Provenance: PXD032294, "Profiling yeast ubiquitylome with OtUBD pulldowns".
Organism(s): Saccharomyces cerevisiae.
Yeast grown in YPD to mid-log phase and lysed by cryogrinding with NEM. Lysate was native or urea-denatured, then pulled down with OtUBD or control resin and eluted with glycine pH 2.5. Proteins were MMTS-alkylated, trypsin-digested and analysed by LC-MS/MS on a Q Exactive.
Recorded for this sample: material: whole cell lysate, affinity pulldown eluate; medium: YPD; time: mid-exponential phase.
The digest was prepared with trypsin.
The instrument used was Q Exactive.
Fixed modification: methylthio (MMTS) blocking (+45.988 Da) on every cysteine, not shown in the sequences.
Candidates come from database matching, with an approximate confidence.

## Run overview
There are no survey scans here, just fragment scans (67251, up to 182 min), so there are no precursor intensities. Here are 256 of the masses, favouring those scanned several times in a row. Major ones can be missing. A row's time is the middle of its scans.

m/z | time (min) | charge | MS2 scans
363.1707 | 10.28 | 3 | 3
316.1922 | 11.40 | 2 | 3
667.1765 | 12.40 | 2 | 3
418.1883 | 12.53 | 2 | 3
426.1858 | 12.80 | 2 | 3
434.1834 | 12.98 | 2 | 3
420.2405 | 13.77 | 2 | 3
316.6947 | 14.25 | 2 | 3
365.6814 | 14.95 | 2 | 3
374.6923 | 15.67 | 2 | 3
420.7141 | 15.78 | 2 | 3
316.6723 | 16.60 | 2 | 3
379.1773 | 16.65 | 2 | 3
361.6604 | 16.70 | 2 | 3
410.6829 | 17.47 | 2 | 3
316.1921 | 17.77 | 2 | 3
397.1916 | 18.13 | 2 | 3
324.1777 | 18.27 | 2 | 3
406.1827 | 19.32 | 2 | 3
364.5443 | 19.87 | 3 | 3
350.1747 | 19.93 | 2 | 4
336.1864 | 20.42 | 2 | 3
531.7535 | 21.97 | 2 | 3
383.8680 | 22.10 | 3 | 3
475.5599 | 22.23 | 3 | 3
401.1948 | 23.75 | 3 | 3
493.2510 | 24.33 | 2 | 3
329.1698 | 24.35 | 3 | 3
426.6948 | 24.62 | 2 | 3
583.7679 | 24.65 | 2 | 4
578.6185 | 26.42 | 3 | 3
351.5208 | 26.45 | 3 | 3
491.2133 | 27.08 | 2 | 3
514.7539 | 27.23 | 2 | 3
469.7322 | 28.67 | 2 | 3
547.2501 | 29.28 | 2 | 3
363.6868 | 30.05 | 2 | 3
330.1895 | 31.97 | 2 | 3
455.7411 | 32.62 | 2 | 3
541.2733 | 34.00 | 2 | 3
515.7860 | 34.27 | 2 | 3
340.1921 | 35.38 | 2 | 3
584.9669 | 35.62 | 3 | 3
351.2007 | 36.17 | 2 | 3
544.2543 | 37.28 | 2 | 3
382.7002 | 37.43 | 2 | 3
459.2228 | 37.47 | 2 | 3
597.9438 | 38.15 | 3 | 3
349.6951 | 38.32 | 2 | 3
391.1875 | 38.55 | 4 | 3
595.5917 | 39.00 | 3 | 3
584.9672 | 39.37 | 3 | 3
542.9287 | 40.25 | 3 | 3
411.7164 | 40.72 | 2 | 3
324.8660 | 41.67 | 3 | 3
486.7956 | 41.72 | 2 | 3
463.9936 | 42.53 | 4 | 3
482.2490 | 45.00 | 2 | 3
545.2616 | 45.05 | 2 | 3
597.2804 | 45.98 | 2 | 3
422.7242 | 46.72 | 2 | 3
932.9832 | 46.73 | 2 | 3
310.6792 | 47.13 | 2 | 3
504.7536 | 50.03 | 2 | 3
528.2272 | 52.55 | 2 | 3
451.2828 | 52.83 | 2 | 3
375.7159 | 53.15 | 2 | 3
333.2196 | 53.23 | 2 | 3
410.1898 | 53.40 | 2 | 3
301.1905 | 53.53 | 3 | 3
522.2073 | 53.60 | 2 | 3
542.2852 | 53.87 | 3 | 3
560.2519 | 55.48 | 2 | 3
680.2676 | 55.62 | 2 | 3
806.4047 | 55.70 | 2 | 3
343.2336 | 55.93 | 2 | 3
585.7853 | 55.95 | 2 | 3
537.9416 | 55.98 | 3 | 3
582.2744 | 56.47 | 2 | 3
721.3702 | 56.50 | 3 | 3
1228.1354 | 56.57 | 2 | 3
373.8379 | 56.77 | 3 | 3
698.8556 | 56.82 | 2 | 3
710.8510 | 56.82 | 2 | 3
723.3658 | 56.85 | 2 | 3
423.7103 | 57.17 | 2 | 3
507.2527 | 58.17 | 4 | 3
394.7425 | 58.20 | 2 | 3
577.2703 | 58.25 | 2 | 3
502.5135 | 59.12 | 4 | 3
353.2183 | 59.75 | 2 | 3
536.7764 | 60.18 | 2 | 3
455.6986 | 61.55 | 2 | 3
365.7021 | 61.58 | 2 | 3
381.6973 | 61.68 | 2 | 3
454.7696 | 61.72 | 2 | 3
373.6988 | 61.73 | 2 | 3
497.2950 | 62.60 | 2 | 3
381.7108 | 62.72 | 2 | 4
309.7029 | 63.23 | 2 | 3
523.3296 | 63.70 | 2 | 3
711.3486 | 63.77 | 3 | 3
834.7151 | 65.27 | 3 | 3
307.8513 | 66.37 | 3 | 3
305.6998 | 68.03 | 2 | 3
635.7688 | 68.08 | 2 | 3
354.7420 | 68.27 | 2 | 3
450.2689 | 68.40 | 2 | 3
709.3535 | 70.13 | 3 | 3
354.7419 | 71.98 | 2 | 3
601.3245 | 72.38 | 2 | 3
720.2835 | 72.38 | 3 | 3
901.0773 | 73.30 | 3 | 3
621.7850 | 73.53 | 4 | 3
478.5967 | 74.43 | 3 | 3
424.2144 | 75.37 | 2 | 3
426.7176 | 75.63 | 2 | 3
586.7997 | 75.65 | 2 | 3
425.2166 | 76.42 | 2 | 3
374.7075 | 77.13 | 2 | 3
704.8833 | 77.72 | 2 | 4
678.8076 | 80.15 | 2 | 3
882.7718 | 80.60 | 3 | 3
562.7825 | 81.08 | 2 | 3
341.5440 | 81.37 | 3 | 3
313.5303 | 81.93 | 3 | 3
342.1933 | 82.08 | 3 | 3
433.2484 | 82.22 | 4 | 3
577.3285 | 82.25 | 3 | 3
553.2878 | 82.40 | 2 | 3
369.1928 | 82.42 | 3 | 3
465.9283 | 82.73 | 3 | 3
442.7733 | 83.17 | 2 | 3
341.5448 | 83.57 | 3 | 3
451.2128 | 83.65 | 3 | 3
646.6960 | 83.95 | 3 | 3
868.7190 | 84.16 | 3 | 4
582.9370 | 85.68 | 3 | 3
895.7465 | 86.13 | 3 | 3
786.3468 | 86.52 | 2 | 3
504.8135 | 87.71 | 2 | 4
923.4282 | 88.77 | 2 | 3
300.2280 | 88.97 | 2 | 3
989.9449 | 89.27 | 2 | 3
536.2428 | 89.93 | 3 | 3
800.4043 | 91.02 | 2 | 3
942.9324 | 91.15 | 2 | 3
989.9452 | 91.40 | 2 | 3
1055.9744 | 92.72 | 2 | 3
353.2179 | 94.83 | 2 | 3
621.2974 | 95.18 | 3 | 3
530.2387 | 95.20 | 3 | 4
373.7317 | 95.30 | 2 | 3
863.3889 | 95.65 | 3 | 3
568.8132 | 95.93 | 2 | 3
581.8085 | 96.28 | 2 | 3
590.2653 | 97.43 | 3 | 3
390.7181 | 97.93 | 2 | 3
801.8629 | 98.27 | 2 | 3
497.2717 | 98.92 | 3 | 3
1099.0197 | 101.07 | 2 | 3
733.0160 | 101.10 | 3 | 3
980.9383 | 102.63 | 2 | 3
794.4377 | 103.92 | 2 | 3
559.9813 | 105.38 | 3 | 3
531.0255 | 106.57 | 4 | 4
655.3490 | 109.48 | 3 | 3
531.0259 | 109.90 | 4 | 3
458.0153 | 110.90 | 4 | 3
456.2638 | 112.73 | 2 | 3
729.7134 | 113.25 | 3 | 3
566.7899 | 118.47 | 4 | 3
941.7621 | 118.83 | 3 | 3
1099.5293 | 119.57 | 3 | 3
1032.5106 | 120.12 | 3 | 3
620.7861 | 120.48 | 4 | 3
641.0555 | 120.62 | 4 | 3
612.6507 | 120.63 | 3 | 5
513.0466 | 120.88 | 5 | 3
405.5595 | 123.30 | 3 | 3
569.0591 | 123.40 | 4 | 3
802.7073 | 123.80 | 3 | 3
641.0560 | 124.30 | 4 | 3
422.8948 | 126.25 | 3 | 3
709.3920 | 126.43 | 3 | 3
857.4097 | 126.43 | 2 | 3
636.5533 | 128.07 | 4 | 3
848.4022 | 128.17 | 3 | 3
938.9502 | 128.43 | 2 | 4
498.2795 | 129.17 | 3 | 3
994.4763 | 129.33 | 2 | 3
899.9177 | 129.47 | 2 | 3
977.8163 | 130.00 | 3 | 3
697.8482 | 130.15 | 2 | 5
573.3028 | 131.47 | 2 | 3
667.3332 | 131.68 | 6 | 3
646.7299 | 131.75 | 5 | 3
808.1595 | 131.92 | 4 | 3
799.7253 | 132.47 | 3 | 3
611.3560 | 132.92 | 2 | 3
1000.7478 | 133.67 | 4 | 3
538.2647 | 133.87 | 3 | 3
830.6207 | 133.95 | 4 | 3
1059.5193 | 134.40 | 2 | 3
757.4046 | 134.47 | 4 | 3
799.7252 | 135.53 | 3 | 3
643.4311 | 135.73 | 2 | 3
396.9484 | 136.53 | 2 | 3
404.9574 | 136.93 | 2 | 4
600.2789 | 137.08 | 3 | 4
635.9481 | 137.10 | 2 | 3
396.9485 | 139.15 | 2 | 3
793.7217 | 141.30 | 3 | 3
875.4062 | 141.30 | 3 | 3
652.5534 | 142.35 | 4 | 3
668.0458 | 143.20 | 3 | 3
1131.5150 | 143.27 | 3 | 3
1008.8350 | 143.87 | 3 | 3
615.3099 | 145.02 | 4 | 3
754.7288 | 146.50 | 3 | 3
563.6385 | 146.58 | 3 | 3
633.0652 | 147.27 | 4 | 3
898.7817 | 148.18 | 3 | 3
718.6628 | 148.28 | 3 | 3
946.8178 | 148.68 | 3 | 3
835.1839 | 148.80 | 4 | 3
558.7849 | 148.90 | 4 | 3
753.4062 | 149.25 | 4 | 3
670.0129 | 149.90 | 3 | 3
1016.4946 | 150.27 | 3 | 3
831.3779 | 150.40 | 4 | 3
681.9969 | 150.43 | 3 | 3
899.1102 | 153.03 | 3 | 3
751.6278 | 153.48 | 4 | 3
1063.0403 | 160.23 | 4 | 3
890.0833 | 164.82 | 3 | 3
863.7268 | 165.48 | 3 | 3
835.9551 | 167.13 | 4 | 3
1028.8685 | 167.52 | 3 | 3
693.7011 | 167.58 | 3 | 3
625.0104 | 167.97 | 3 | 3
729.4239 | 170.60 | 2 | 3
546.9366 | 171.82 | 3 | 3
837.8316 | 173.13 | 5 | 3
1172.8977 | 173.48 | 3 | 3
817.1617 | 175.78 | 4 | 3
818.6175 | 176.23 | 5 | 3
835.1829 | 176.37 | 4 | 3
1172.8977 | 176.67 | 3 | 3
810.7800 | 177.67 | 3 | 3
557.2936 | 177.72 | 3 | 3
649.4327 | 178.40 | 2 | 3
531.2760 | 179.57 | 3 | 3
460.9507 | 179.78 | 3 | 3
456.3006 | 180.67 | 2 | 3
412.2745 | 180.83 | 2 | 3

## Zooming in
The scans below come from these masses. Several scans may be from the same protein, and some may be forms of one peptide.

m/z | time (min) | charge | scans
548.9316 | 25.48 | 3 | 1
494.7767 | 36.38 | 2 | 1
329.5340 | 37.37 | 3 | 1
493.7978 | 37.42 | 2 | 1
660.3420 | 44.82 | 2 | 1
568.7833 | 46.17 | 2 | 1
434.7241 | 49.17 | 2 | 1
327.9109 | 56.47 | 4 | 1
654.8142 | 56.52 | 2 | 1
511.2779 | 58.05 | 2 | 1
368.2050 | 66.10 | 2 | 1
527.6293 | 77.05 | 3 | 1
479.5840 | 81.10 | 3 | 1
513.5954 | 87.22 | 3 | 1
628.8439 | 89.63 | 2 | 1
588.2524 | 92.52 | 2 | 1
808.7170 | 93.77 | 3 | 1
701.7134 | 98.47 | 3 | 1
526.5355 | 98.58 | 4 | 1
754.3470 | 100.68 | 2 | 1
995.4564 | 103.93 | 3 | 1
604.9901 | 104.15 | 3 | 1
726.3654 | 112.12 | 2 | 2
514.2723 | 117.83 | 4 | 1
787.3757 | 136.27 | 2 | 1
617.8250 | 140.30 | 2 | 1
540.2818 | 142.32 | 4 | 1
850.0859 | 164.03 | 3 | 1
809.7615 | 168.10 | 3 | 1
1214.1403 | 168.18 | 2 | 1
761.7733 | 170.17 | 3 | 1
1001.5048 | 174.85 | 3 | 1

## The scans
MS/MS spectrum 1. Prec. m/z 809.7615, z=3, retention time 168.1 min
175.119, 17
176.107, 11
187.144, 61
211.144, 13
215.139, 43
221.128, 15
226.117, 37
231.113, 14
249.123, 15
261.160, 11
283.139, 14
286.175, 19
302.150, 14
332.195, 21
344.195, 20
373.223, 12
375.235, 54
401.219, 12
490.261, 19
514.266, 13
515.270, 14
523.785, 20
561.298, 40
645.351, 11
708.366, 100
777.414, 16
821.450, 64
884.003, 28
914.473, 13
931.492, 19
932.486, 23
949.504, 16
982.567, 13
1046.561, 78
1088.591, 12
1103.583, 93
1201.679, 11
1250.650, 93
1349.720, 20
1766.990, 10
Leading candidate: FTLSTINPGFVFGPQLFADSLR
Reliability: 99%
Labelled peaks:
708.366,y6+
1103.583,y10+
1250.650,y11+
1046.561,y9+
821.450,y7+
375.235,y3+
561.298,y5+
226.117,internal PQ
932.486,y8-NH3+
332.195,internal LFA
523.785,y9++
344.195,b3-H2O+
1349.720,y12+
490.261,y4+
931.492,b9+
175.119,y1+
777.414,b7+
949.504,y8+
249.123,b2+
221.128,a2+
515.270,y9-NH3++
302.150,internal PGF
283.139,internal GPQ
231.113,b2-H2O+
401.219,internal PGFV
261.160,internal LF
Probably mixed in: TLAFLIPLVQQIIDDKQTAGLK, charge 3, m/z 809.14; its peaks: b2+ 215.139, b3+ 286.175, y10+ 1088.591, y11+ 1201.679, y16+ 1766.990

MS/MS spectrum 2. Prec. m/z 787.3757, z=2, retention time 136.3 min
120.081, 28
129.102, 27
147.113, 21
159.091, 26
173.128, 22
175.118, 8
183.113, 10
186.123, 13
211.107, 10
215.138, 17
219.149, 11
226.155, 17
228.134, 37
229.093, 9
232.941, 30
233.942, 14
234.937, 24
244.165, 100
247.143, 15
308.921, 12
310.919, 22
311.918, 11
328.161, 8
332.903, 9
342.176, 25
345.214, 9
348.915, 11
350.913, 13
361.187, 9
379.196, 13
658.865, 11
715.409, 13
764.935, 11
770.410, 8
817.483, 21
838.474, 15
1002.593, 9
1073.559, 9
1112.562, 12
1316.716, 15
Leading candidate: EIWTSDFNTFVSK
Reliability: 60%
Competing matches: something else (prob. 40%)
Labelled peaks:
120.081,immonium F
129.102,y1-H2O+
159.091,immonium W
147.113,y1+
215.138,a2+

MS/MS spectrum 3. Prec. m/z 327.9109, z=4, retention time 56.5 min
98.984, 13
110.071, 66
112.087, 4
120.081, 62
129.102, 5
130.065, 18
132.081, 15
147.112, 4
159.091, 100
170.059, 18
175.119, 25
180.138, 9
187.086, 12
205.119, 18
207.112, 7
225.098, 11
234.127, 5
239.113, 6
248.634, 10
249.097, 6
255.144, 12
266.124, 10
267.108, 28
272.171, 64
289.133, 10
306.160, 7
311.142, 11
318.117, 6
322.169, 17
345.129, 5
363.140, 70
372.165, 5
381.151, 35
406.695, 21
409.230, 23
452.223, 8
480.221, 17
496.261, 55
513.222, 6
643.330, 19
Leading candidate: HENVWFSHPR
Reliability: 99%
Labelled peaks:
159.091,immonium W
363.140,b3-H2O+
110.071,immonium H
272.171,y2+
120.081,immonium F
496.261,y4+
381.151,b3+
267.108,b2+
175.119,y1+
409.230,y3+
406.695,y6-NH3++
643.330,y5+
205.119,y3++
480.221,b4+
322.169,y5++
255.144,y2-NH3+
225.098,internal SH
248.634,y4++
452.223,a4+
249.097,b2-H2O+
239.113,a2+
372.165,internal FSH
112.087,immonium R-NH3

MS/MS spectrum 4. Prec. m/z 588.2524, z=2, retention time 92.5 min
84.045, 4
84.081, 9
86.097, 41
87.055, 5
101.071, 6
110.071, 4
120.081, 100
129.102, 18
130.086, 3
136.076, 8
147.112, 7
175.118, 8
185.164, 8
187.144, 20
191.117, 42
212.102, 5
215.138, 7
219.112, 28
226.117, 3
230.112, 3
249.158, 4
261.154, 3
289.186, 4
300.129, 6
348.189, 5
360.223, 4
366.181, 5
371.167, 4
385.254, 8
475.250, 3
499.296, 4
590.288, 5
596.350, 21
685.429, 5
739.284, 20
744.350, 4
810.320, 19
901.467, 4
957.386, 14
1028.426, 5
Leading candidate: FAFACNQSNK
Reliability: 99%
Labelled peaks:
120.081,immonium F
191.117,a2+
219.112,b2+
739.284,y6+
810.320,y7+
129.102,y1-H2O+
957.386,y8+
84.081,immonium K-NH3
147.112,y1+
101.071,immonium Q
590.288,y5+
87.055,immonium N
1028.426,y9+
366.181,b3+
348.189,y3+
84.045,immonium Q-NH3
130.086,y1-NH3+
261.154,y2+

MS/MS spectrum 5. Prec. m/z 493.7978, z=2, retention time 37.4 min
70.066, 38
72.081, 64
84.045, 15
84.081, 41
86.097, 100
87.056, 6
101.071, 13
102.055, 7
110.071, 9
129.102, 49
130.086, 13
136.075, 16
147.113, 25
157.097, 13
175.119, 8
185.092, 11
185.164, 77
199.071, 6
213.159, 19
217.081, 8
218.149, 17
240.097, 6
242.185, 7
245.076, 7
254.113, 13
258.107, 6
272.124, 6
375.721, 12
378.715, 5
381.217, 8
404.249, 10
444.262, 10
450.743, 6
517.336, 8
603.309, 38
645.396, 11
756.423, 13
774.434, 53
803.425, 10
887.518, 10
Leading candidate: VIEQLKEK
Reliability: 99%
Labelled peaks:
86.097,immonium L/I
185.164,a2+
72.081,immonium V
774.434,y6+
129.102,y1-H2O+
84.081,immonium K-NH3
147.113,y1+
213.159,b2+
84.045,immonium E-H2O
130.086,y1-NH3+
101.071,immonium Q
756.423,y6-H2O+
645.396,y5+
887.518,y7+
404.249,y3+
444.262,y7++
517.336,y4+
102.055,immonium E
242.185,internal LK
258.107,internal EQ
240.097,internal EQ-H2O
378.715,y6-H2O++

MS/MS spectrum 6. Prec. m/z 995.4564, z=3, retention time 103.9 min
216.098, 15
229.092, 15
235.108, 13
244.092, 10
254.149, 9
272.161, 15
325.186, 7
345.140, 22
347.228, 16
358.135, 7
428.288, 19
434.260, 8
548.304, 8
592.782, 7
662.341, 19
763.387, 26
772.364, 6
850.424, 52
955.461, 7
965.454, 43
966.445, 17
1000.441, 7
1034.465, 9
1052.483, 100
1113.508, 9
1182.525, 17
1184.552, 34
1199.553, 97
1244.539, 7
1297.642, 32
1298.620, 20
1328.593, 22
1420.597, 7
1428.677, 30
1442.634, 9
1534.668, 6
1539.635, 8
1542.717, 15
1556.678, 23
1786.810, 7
Leading candidate: LASASSSLTHNDLMNNEFSDSTNNSSLK
Reliability: 99%
Labelled peaks:
1052.483,y10+
1199.553,y11+
850.424,y8+
965.454,y9+
1184.552,b12+
1297.642,b13+
1428.677,b14+
763.387,y7+
1556.678,y14+
1328.593,y12+
662.341,y6+
1182.525,y11-NH3+
347.228,y3+
229.092,internal NN
216.098,internal TN
1542.717,b15+
272.161,b3+
235.108,internal FS
244.092,internal NE
1442.634,y13+
1034.465,y10-H2O+
254.149,b3-H2O+
548.304,y5+
434.260,y4+
358.135,internal NNE
325.186,b4-H2O+
592.782,b12++

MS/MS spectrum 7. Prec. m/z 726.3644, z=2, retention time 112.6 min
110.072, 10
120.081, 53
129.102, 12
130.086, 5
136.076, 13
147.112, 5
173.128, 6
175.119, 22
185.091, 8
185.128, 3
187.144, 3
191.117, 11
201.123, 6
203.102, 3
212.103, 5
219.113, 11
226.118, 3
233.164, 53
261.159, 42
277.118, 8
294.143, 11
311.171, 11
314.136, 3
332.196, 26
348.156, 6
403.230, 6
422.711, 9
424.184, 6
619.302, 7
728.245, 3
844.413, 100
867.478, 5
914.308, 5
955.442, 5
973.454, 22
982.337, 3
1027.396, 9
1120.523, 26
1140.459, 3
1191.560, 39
Leading candidate: FLAFEPQSEIDR
Reliability: 99%
Labelled peaks:
844.413,y7+
120.081,immonium F
233.164,a2+
261.159,b2+
1191.560,y10+
1120.523,y9+
332.196,b3+
973.454,y8+
175.119,y1+
191.117,internal AF-CO
219.113,internal AF
422.711,y7++
277.118,internal FE
619.302,y5+
403.230,y3+
348.156,internal AFE
955.442,y8-H2O+
226.118,internal PQ
185.128,internal LA

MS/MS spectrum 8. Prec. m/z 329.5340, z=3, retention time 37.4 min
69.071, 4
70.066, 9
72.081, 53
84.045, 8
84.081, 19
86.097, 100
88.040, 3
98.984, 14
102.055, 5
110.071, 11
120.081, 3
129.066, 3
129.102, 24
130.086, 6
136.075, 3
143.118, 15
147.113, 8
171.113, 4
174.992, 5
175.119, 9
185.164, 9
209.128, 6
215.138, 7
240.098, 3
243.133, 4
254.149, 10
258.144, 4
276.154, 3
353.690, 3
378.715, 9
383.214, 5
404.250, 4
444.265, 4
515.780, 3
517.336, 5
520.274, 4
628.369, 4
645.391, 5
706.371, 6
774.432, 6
Same neutral mass as scan 5, in a different charge state and at about the same time. The peaks in common include that scan's y1+, y3+, y4+, y5+, y6+ and y7++.
Leading candidate: VIEQLKEK
Reliability: 99%
Labelled peaks:
86.097,immonium L/I
72.081,immonium V
129.102,y1-H2O+
84.081,immonium K-NH3
185.164,a2+
378.715,y6-H2O++
147.113,y1+
84.045,immonium E-H2O
215.138,internal IE-CO
774.432,y6+
130.086,y1-NH3+
517.336,y4+
645.391,y5+
102.055,immonium E
444.265,y7++
258.144,y2-H2O+
404.250,y3+
243.133,internal IE
628.369,y5-NH3+
276.154,y2+

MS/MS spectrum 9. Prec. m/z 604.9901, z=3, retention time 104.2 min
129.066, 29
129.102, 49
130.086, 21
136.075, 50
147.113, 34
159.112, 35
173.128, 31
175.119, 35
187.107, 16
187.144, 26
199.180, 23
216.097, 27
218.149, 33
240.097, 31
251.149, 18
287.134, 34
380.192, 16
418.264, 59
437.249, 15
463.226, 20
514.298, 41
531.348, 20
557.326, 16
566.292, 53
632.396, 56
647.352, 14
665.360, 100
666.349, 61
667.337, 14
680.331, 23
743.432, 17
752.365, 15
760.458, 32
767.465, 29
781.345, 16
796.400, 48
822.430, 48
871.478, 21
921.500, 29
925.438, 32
Leading candidate: SVLHEVMEQQTISIAK
Reliability: 99%
Labelled peaks:
665.360,b6+
418.264,y4+
632.396,y6+
566.292,b5+
129.102,y1-H2O+
796.400,b7+
159.112,a2+
147.113,y1+
218.149,y2+
760.458,y7+
925.438,b8+
130.086,y1-NH3+
871.478,y8-NH3+
463.226,b8++
531.348,y5+
251.149,internal LH
743.432,y7-NH3+
187.107,b2+
380.192,internal LHE
437.249,b4+
647.352,b6-H2O+

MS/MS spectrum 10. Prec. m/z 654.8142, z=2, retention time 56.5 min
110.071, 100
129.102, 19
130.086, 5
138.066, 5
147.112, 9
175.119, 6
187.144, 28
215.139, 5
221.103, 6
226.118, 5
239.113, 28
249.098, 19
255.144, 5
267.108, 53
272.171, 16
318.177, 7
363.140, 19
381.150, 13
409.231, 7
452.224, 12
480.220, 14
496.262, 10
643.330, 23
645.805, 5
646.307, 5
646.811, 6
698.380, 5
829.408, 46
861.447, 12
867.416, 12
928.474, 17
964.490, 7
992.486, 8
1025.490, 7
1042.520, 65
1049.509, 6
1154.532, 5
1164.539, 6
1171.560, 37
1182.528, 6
The same neutral mass as scan 3, in a different charge state and at about the same time. The peaks in common include that scan's b2+, b3+, b4+, y1+, y2+, y3+, y4+ and y5+.
Leading candidate: HENVWFSHPR
Reliability: 99%
Labelled peaks:
110.071,immonium H
1042.520,y8+
267.108,b2+
829.408,y6+
1171.560,y9+
239.113,a2+
643.330,y5+
249.098,b2-H2O+
363.140,b3-H2O+
928.474,y7+
272.171,y2+
480.220,b4+
381.150,b3+
452.224,a4+
496.262,y4+
1025.490,y8-NH3+
409.231,y3+
175.119,y1+
646.811,precursor-H2O++ 2nd isotope
255.144,y2-NH3+
646.307,precursor-H2O++ isotope
1154.532,y9-NH3+
645.805,precursor-H2O++

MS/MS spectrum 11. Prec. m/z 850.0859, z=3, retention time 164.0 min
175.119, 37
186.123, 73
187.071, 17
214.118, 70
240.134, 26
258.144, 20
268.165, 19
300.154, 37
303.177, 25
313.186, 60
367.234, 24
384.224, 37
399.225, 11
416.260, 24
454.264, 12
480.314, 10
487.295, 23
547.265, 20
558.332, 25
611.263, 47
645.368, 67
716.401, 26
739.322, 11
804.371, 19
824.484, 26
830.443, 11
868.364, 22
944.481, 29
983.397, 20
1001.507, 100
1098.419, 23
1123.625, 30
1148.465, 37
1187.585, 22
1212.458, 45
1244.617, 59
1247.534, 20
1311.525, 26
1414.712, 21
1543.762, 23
Leading candidate: not identified

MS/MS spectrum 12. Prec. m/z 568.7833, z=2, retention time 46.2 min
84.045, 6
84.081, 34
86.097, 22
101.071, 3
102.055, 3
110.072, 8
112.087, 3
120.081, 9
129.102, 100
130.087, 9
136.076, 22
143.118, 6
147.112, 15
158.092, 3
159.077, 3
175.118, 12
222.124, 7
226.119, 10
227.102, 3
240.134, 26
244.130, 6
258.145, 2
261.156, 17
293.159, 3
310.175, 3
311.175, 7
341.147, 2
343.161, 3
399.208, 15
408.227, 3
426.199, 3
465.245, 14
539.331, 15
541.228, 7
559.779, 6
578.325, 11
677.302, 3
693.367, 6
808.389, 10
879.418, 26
Leading candidate: EKAN(deam)DIGFNK
Reliability: 99%
Labelled peaks:
129.102,y1-H2O+
84.081,immonium K-NH3
240.134,b2-H2O+
879.418,y8+
86.097,immonium L/I
261.156,y2+
147.112,y1+
465.245,y4+
578.325,y5+
808.389,y7+
120.081,immonium F
130.087,y1-NH3+
541.228,b5-H2O+
311.175,b3-H2O+
244.130,y2-NH3+
84.045,immonium E-H2O
693.367,y6+
559.779,precursor-H2O++
102.055,a1+
426.199,b4-H2O+
408.227,y3+
258.145,b2+

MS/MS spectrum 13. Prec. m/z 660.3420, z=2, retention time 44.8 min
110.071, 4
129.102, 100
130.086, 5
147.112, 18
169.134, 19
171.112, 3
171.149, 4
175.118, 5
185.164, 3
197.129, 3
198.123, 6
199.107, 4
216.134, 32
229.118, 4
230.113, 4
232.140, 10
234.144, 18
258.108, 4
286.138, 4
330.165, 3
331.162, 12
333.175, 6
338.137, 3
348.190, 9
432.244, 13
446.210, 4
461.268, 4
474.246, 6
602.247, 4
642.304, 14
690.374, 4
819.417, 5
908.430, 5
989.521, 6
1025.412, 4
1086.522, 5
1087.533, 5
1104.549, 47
Leading candidate: SKN(deam)GIEQTINSK
Reliability: 99%
Labelled peaks:
129.102,y1-H2O+
1104.549,y10+
216.134,b2+
234.144,y2+
147.112,y1+
331.162,b3+
348.190,y3+
198.123,b2-H2O+
989.521,y9+
130.086,y1-NH3+
819.417,y7+
199.107,b2-NH3+
690.374,y6+
461.268,y4+
258.108,internal EQ
286.138,internal N(deam)GI
230.113,internal QT
171.112,internal GI

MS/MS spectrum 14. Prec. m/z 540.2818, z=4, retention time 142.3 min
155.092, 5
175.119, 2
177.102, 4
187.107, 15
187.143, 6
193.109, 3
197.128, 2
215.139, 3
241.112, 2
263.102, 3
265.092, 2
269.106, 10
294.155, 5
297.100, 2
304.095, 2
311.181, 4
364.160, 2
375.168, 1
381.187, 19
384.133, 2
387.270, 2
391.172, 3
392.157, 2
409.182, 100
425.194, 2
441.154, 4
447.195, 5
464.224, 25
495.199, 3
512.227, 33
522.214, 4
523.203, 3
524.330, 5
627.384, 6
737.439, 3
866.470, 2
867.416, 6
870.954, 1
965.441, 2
Leading candidate: DVGFLDNRDFIENVHLVR
Reliability: 90%
Labelled peaks:
187.107,a2+
524.330,y4+
737.439,y6+
175.119,y1+
387.270,y3+

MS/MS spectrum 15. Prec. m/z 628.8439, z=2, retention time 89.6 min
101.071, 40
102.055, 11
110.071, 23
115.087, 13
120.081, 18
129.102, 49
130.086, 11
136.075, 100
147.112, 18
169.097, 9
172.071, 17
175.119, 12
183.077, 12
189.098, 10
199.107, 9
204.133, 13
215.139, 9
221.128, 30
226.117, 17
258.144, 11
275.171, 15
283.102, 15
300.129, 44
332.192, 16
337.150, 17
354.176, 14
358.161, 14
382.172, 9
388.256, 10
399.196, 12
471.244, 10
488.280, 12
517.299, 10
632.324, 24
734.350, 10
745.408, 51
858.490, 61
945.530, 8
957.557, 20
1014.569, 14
Leading candidate: GNQVIIDELQK
Reliability: 99%
Labelled peaks:
858.490,y7+
745.408,y6+
129.102,y1-H2O+
300.129,b3+
101.071,immonium Q
632.324,y5+
957.557,y8+
147.112,y1+
172.071,b2+
283.102,b3-NH3+
275.171,y2+
358.161,internal IDE
399.196,b4+
130.086,y1-NH3+
258.144,y2-NH3+
102.055,immonium E
517.299,y4+
471.244,internal IIDE
388.256,y3+
382.172,b4-NH3+

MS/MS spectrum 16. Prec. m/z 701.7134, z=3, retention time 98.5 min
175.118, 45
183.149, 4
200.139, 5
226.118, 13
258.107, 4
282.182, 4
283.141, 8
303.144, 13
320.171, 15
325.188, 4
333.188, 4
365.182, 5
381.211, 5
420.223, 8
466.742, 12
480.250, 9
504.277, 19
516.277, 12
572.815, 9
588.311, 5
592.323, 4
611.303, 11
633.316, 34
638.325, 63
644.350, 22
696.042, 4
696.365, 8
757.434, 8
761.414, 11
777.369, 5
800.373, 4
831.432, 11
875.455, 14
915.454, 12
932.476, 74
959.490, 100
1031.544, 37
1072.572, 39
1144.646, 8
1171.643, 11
Leading candidate: YRPQVLSDIVGNKETIDR
Reliability: 99%
Labelled peaks:
959.490,b8+
932.476,y8+
175.118,y1+
1072.572,b9+
1031.544,y9+
633.316,y5+
644.350,b5+
504.277,y4+
320.171,b2+
875.455,y7+
303.144,b2-NH3+
226.118,internal PQ
915.454,y8-NH3+
516.277,y9++
466.742,y8++
1171.643,b10+
761.414,y6+
480.250,b8++
572.815,y10++
757.434,b6+
381.211,y6++
325.188,internal PQV

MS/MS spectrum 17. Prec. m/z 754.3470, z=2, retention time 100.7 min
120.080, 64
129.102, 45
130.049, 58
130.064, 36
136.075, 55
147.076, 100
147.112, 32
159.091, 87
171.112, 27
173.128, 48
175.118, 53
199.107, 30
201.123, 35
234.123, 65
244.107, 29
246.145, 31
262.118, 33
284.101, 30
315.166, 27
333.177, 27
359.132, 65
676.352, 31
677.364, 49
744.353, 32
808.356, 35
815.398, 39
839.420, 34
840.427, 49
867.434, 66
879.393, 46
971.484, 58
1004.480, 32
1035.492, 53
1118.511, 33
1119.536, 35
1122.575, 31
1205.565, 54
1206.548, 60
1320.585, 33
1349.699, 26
Leading candidate: NFSEYPFYAQNK
Reliability: 90%
Labelled peaks:
867.434,y7+
234.123,a2+
120.080,immonium F
136.075,immonium Y
129.102,y1-H2O+
262.118,b2+
147.112,y1+
244.107,b2-H2O+

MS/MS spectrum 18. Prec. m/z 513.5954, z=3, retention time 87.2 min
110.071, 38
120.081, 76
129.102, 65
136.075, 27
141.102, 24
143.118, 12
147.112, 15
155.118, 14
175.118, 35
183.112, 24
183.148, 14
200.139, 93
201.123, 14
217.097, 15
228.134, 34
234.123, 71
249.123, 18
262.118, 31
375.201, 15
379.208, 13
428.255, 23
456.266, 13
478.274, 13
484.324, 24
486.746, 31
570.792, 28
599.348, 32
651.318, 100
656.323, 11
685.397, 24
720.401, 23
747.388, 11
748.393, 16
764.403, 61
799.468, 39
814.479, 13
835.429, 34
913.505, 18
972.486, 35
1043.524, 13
Leading candidate: NIGNPAHDEIVFGR
Reliability: 99%
Labelled peaks:
200.139,a2+
120.081,immonium F
110.071,immonium H
972.486,y8+
175.118,y1+
228.134,b2+
835.429,y7+
486.746,y8++
570.792,y10++
720.401,y6+
379.208,y3+
478.274,y4+
1043.524,y9+
656.323,y12++

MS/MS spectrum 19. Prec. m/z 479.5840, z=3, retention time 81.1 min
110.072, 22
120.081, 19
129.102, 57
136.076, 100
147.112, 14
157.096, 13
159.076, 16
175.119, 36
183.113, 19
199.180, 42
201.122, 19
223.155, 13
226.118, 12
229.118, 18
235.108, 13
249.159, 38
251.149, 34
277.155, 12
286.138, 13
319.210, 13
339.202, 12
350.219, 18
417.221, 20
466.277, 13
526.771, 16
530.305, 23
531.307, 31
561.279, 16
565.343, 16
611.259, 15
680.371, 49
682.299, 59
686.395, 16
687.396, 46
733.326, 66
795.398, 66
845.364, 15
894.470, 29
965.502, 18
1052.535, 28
Leading candidate: LDGVSAVDDVYKR
Reliability: 99%
Labelled peaks:
136.076,immonium Y
795.398,y6+
680.371,y5+
175.119,y1+
894.470,y7+
1052.535,y9+
201.122,a2+
229.118,b2+
965.502,y8+
565.343,y4+
526.771,y9++
286.138,b3+
466.277,y3+

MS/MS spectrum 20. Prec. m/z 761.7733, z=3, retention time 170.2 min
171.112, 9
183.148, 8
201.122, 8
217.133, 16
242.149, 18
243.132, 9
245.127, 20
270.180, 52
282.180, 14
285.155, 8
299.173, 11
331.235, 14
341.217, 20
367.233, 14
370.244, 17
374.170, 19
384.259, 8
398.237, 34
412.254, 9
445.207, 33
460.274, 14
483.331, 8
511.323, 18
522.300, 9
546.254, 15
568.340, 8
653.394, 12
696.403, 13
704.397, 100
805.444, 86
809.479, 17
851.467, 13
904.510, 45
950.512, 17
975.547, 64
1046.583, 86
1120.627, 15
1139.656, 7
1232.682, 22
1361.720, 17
Leading candidate: GVIAGLGAGLLESVAAVTPFEAIK
Reliability: 99%
Labelled peaks:
704.397,y6+
1046.583,y10+
805.444,y7+
975.547,y9+
270.180,b3+
904.510,y8+
398.237,b5+
445.207,internal PFEA
1232.682,y12+
245.127,internal PF
341.217,b4+
374.170,internal PFE
242.149,internal IAG
511.323,b6+
370.244,a5+
809.479,b10+
1361.720,y13+
217.133,internal PF-CO
1120.627,b13-H2O+
460.274,y4+
331.235,y3+
696.403,b9+
171.112,internal GL
243.132,internal LE
483.331,a6+
201.122,internal VT
568.340,b7+

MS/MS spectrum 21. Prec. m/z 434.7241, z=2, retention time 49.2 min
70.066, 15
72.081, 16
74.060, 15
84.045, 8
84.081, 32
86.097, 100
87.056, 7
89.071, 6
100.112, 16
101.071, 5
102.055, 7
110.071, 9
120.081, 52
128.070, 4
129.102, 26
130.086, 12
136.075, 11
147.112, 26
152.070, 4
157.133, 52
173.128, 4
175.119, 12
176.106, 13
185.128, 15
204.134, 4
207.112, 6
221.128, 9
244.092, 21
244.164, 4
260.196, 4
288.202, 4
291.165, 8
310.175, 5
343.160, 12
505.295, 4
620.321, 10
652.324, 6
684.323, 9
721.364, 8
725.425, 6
Leading candidate: FTDTLSGK
Reliability: 99%
Labelled peaks:
86.097,immonium L/I
120.081,immonium F
84.081,immonium K-NH3
129.102,y1-H2O+
147.112,y1+
74.060,immonium T
130.086,y1-NH3+
620.321,y6+
221.128,a2+
291.165,y3+
721.364,y7+
505.295,y5+
204.134,y2+

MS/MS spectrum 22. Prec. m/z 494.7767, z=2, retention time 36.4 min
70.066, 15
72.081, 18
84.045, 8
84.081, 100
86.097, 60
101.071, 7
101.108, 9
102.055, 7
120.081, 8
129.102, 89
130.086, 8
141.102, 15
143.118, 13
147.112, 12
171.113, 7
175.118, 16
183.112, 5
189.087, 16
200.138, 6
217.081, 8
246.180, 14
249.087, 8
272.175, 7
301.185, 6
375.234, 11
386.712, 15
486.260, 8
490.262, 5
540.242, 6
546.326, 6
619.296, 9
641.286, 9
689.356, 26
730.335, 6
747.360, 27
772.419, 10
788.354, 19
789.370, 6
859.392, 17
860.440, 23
Leading candidate: KLQEDLSR
Reliability: 99%
Labelled peaks:
84.081,immonium K-NH3
86.097,immonium L/I
747.360,y6+
860.440,y7+
175.118,y1+
375.234,y3+
101.108,a1+
619.296,y5+
84.045,immonium E-H2O
486.260,precursor-NH3++
102.055,immonium E
101.071,immonium Q
730.335,y6-NH3+
490.262,y4+
Probably mixed in: KAFTSYDR, charge 2, m/z 494.25; its peaks: b2+ 200.138, y4+ 540.242, y5+ 641.286, y6+ 788.354, y7+ 859.392

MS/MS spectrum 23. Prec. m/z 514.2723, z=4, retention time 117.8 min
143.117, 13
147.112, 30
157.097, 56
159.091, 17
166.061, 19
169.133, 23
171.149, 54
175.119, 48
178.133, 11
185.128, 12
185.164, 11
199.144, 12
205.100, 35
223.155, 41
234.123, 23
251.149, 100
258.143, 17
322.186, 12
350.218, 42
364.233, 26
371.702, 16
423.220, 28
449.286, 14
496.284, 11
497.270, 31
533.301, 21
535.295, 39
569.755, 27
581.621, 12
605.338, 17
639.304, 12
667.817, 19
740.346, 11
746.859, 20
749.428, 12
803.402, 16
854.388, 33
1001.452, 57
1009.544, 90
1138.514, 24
Leading candidate: VVLHIASPVHFNTTDFEK
Reliability: 99%
Labelled peaks:
1001.452,y8+
171.149,a2+
350.218,internal VLH
854.388,y7+
147.112,y1+
423.220,y3+
569.755,y9++
364.233,internal LHI
1138.514,y9+
746.859,y13++
667.817,y11++
258.143,y2-H2O+
803.402,y14++
449.286,b4+
199.144,b2+
581.621,y15+++
322.186,internal HIA
639.304,y5+
740.346,y6+

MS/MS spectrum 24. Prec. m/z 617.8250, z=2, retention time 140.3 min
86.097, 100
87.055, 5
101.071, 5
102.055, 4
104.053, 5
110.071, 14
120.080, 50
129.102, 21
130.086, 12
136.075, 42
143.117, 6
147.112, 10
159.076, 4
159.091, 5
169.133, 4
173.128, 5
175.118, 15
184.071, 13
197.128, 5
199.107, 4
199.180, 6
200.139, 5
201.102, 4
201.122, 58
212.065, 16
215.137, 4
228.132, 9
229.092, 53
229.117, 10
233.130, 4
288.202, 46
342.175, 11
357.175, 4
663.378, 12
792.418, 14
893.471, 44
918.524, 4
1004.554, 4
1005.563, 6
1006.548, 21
Leading candidate: NNITEIFDIR
Reliability: 99%
Labelled peaks:
86.097,immonium L/I
201.122,internal DI-CO
229.092,b2+
120.080,immonium F
288.202,y2+
893.471,y7+
1006.548,y8+
212.065,b2-NH3+
175.118,y1+
792.418,y6+
663.378,y5+
342.175,b3+
229.117,internal DI
228.132,internal NI
200.139,internal NI-CO
197.128,internal IT-H2O
87.055,a1+
215.137,internal IT
102.055,immonium E

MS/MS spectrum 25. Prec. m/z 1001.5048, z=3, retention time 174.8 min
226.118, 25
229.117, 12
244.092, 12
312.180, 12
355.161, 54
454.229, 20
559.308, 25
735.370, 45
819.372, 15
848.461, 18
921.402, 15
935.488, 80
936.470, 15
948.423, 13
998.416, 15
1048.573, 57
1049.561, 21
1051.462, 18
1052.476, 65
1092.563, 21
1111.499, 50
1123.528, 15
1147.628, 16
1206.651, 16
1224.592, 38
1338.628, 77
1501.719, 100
Leading candidate: (pyro)-QTEDLYHQLLNYPQEVISIMDQTIK
Reliability: 90%
Labelled peaks:
1501.719,b12+
935.488,y8+
1338.628,b11+
1048.573,y9+
355.161,internal PQE
1111.499,b9+
735.370,y6+
1224.592,b10+
226.118,internal PQ
454.229,internal PQEV
848.461,y7+
1147.628,y10+
998.416,b8+
229.117,internal DL
244.092,internal DQ

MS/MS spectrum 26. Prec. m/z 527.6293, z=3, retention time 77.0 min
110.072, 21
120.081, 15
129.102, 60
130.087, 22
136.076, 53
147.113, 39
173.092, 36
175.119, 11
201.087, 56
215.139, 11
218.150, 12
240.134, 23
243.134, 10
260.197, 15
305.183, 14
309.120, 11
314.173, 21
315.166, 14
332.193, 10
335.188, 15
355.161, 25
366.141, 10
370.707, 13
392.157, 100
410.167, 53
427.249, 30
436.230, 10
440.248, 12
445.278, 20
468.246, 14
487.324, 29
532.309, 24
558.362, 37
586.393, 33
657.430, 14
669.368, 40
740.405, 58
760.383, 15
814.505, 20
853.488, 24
Leading candidate: KTVDTTNYVILQGK isolated at M+1
Reliability: 85%
Competing matches: something else (prob. 15%)
Labelled peaks:
129.102,y1-H2O+
136.076,immonium Y
147.113,y1+
558.362,y5+
130.087,y1-NH3+
445.278,y4+
760.383,b7+
315.166,y3-NH3+
657.430,y6+
332.193,y3+

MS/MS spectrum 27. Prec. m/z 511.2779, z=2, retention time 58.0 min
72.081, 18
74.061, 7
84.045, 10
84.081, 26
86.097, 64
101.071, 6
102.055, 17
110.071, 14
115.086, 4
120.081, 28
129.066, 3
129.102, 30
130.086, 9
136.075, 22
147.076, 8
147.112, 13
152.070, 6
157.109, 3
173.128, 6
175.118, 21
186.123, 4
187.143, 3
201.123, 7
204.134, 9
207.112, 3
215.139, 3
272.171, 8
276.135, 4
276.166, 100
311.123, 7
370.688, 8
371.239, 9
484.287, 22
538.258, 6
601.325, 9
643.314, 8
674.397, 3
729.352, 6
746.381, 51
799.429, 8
Leading candidate: RIVDFDTR
Reliability: 75%
Competing matches: something else (prob. 25%)
Labelled peaks:
276.166,y2+
86.097,immonium L/I
746.381,b6+
120.081,immonium F
484.287,b4+
175.118,y1+
72.081,immonium V
74.061,immonium T
729.352,b6-NH3+
538.258,y4+
157.109,y1-H2O+

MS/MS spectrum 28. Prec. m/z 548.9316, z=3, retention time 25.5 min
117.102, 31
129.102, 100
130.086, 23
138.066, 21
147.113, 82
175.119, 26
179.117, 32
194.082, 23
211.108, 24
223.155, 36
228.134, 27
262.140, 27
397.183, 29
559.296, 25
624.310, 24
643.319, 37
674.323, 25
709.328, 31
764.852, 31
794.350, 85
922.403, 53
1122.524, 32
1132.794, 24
Leading candidate: VQGTHTVQSSTQEDK
Reliability: 99%
Labelled peaks:
129.102,y1-H2O+
794.350,y7+
147.113,y1+
922.403,y8+
1122.524,y10+
709.328,y13++
764.852,y14-NH3++
397.183,internal GTHT
262.140,y2+
228.134,b2+
211.108,b2-NH3+
624.310,b6+
130.086,y1-NH3+

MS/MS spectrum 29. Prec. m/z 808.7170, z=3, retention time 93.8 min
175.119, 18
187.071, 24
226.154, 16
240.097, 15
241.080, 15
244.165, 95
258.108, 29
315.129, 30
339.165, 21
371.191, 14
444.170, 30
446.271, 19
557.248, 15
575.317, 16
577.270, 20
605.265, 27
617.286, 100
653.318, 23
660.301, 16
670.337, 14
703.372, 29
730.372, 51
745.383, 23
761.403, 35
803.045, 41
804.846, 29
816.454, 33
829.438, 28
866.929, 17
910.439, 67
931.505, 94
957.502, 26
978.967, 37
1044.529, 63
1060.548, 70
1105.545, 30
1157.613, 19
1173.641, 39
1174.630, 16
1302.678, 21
Leading candidate: (pyro)-QINEHSQDRVESSDIQEALSR
Reliability: 99%
Labelled peaks:
910.439,y16++
803.045,precursor-NH3+++
978.967,y17++
816.454,y7+
1105.545,y10+
703.372,y6+
804.846,b14++
605.265,b5+
745.383,y13++
339.165,b3+
577.270,a5+
446.271,y4+
175.119,y1+
866.929,y15++
660.301,b11++
575.317,y5+
371.191,internal IQE

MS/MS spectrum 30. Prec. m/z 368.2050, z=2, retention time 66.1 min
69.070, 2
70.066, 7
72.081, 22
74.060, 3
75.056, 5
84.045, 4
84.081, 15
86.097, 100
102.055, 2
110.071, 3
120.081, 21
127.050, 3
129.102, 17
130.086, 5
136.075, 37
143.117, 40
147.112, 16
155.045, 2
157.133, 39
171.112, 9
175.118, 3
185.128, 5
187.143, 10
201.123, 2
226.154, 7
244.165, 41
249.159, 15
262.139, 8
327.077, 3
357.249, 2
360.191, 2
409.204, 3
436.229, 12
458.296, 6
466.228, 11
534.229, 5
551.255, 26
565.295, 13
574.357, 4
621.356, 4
Leading candidate: GIVGFDK
Reliability: 99%
Labelled peaks:
86.097,immonium L/I
143.117,a2+
72.081,immonium V
120.081,immonium F
129.102,y1-H2O+
147.112,y1+
84.081,immonium K-NH3
565.295,y5+
466.228,y4+
171.112,b2+
262.139,y2+
130.086,y1-NH3+
409.204,y3+

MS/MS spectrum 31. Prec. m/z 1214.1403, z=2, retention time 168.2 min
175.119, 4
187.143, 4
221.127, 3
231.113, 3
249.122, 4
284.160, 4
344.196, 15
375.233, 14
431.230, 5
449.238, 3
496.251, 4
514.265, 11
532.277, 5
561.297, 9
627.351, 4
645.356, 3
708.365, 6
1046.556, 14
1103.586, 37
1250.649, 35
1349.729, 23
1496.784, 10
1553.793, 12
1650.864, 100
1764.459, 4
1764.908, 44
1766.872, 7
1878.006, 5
The same neutral mass as scan 1, in a different charge state and at about the same time. The peaks in common include scan 1's y1+, y3+, y5+, y6+, y9+, y10+, y11+ and y12+.
Leading candidate: FTLSTINPGFVFGPQLFADSLR
Reliability: 99%
Labelled peaks:
1650.864,y15+
1764.908,y16+
1103.586,y10+
1250.649,y11+
1349.729,y12+
344.196,b3-H2O+
375.233,y3+
1046.556,y9+
1553.793,y14+
1496.784,y13+
561.297,y5+
708.365,y6+
431.230,b4-H2O+
1878.006,y17+
532.277,b5-H2O+
249.122,b2+
175.119,y1+
231.113,b2-H2O+
645.356,b6-H2O+
449.238,b4+
221.127,a2+

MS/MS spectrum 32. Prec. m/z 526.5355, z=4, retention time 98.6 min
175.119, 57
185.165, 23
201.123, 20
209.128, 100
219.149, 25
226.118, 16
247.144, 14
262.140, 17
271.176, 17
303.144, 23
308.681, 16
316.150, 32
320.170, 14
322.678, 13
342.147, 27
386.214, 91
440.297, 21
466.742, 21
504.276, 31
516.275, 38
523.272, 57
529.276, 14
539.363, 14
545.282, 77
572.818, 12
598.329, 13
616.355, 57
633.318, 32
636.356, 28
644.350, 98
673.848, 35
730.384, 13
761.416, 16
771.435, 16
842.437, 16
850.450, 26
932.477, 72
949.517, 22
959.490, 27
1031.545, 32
The same neutral mass as scan 16, at another charge and at about the same time. Shared peaks include that scan's y4+, y5+, y6+, y8+, y8++, y9+, y9++ and y10++.
Leading candidate: YRPQVLSDIVGNKETIDR
Reliability: 99%
Labelled peaks:
644.350,b5+
545.282,b4+
932.477,y8+
616.355,a5+
175.119,y1+
516.275,y9++
673.848,y12++
316.150,internal LSD
1031.545,y9+
633.318,y5+
504.276,y4+
959.490,b8+
303.144,b2-NH3+
466.742,y8++
201.123,internal LS
226.118,internal PQ
842.437,b15-NH3++
761.416,y6+
320.170,b2+
730.384,y13++
322.678,b5++
572.818,y10++

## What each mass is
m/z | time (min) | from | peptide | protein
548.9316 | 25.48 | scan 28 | VQGTHTVQSSTQEDK | PCL6
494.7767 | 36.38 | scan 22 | KLQEDLSR | MCM4
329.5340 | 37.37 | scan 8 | VIEQLKEK | VAS1
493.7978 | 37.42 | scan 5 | VIEQLKEK | VAS1
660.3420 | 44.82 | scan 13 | SKN(deam)GIEQTINSK | VAS1
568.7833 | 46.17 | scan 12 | EKAN(deam)DIGFNK | RPS29A
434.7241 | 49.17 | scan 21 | FTDTLSGK | MNN5
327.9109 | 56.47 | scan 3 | HENVWFSHPR | RPS29A (or a close relative)
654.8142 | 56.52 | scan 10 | HENVWFSHPR | RPS29A (or a close relative)
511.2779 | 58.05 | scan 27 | RIVDFDTR (uncertain) | MCM4, if the peptide is right
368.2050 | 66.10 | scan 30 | GIVGFDK | CLU1
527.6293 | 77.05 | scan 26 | KTVDTTNYVILQGK isolated at M+1 | TY1B-ER1 (or a close relative)
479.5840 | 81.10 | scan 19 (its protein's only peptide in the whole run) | LDGVSAVDDVYKR | CLP1 (rests on one peptide)
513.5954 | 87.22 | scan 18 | NIGNPAHDEIVFGR | MGA2
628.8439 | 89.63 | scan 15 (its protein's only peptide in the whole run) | GNQVIIDELQK | CDC27 (rests on one peptide)
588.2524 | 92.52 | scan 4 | FAFACNQSNK | RFC4
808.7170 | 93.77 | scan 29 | (pyro)-QINEHSQDRVESSDIQEALSR | MCM4
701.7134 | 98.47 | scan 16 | YRPQVLSDIVGNKETIDR | RFC4
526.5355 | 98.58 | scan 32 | YRPQVLSDIVGNKETIDR | RFC4
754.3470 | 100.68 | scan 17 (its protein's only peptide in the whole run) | NFSEYPFYAQNK | SNT1 (rests on one peptide)
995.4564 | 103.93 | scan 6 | LASASSSLTHNDLMNNEFSDSTNNSSLK | SYP1
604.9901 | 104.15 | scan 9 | SVLHEVMEQQTISIAK | MCM4
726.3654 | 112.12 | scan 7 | FLAFEPQSEIDR | SYP1
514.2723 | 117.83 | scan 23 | VVLHIASPVHFNTTDFEK | YGL039W
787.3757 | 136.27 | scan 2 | EIWTSDFNTFVSK (uncertain) | KAP114, if the peptide is right
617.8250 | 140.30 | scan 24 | NNITEIFDIR | RSC4
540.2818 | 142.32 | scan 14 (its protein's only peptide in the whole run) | DVGFLDNRDFIENVHLVR | PDR1 (rests on one peptide)
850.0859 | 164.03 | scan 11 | no label | -
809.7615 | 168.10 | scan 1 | FTLSTINPGFVFGPQLFADSLR | YGL039W
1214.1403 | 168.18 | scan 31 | FTLSTINPGFVFGPQLFADSLR | YGL039W
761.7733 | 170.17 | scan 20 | GVIAGLGAGLLESVAAVTPFEAIK | CTP1
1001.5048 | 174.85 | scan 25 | (pyro)-QTEDLYHQLLNYPQEVISIMDQTIK | MCM4

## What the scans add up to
- Scans 1, 23 and 31: 2 peptides of Putative uncharacterized oxidoreductase YGL039W (YGL039W, P53183). These scans cover residues 82-99 and 194-215 of its 348 residues.
- Scans 3, 10 and 12: 2 peptides of Small ribosomal subunit protein uS14A (RPS29A, P41057). These scans cover residues 3-12 and 45-54 of its 56 residues. 1 of the peptides could also come from a close relative.
- Scans 4, 16 and 32: 2 peptides of Replication factor C subunit 4 (RFC4, P40339). These scans cover residues 15-32 and 140-149 of its 323 residues.
- Scans 5, 8 and 13: 2 peptides of Valine--tRNA ligase, mitochondrial (VAS1, P07806). These scans cover residues 486-493 and 1053-1064 of its 1104 residues.
- Scans 6 and 7: 2 peptides of Suppressor of yeast profilin deletion (SYP1, P25623). These scans cover residues 228-239 and 306-333 of its 870 residues.
- Scans 9, 22, 25 and 29: 4 peptides of DNA replication licensing factor MCM4 (MCM4, P30665). These scans cover residues 253-277, 643-658, 860-867 and 889-909 of its 933 residues. Scan 27 may belong here too.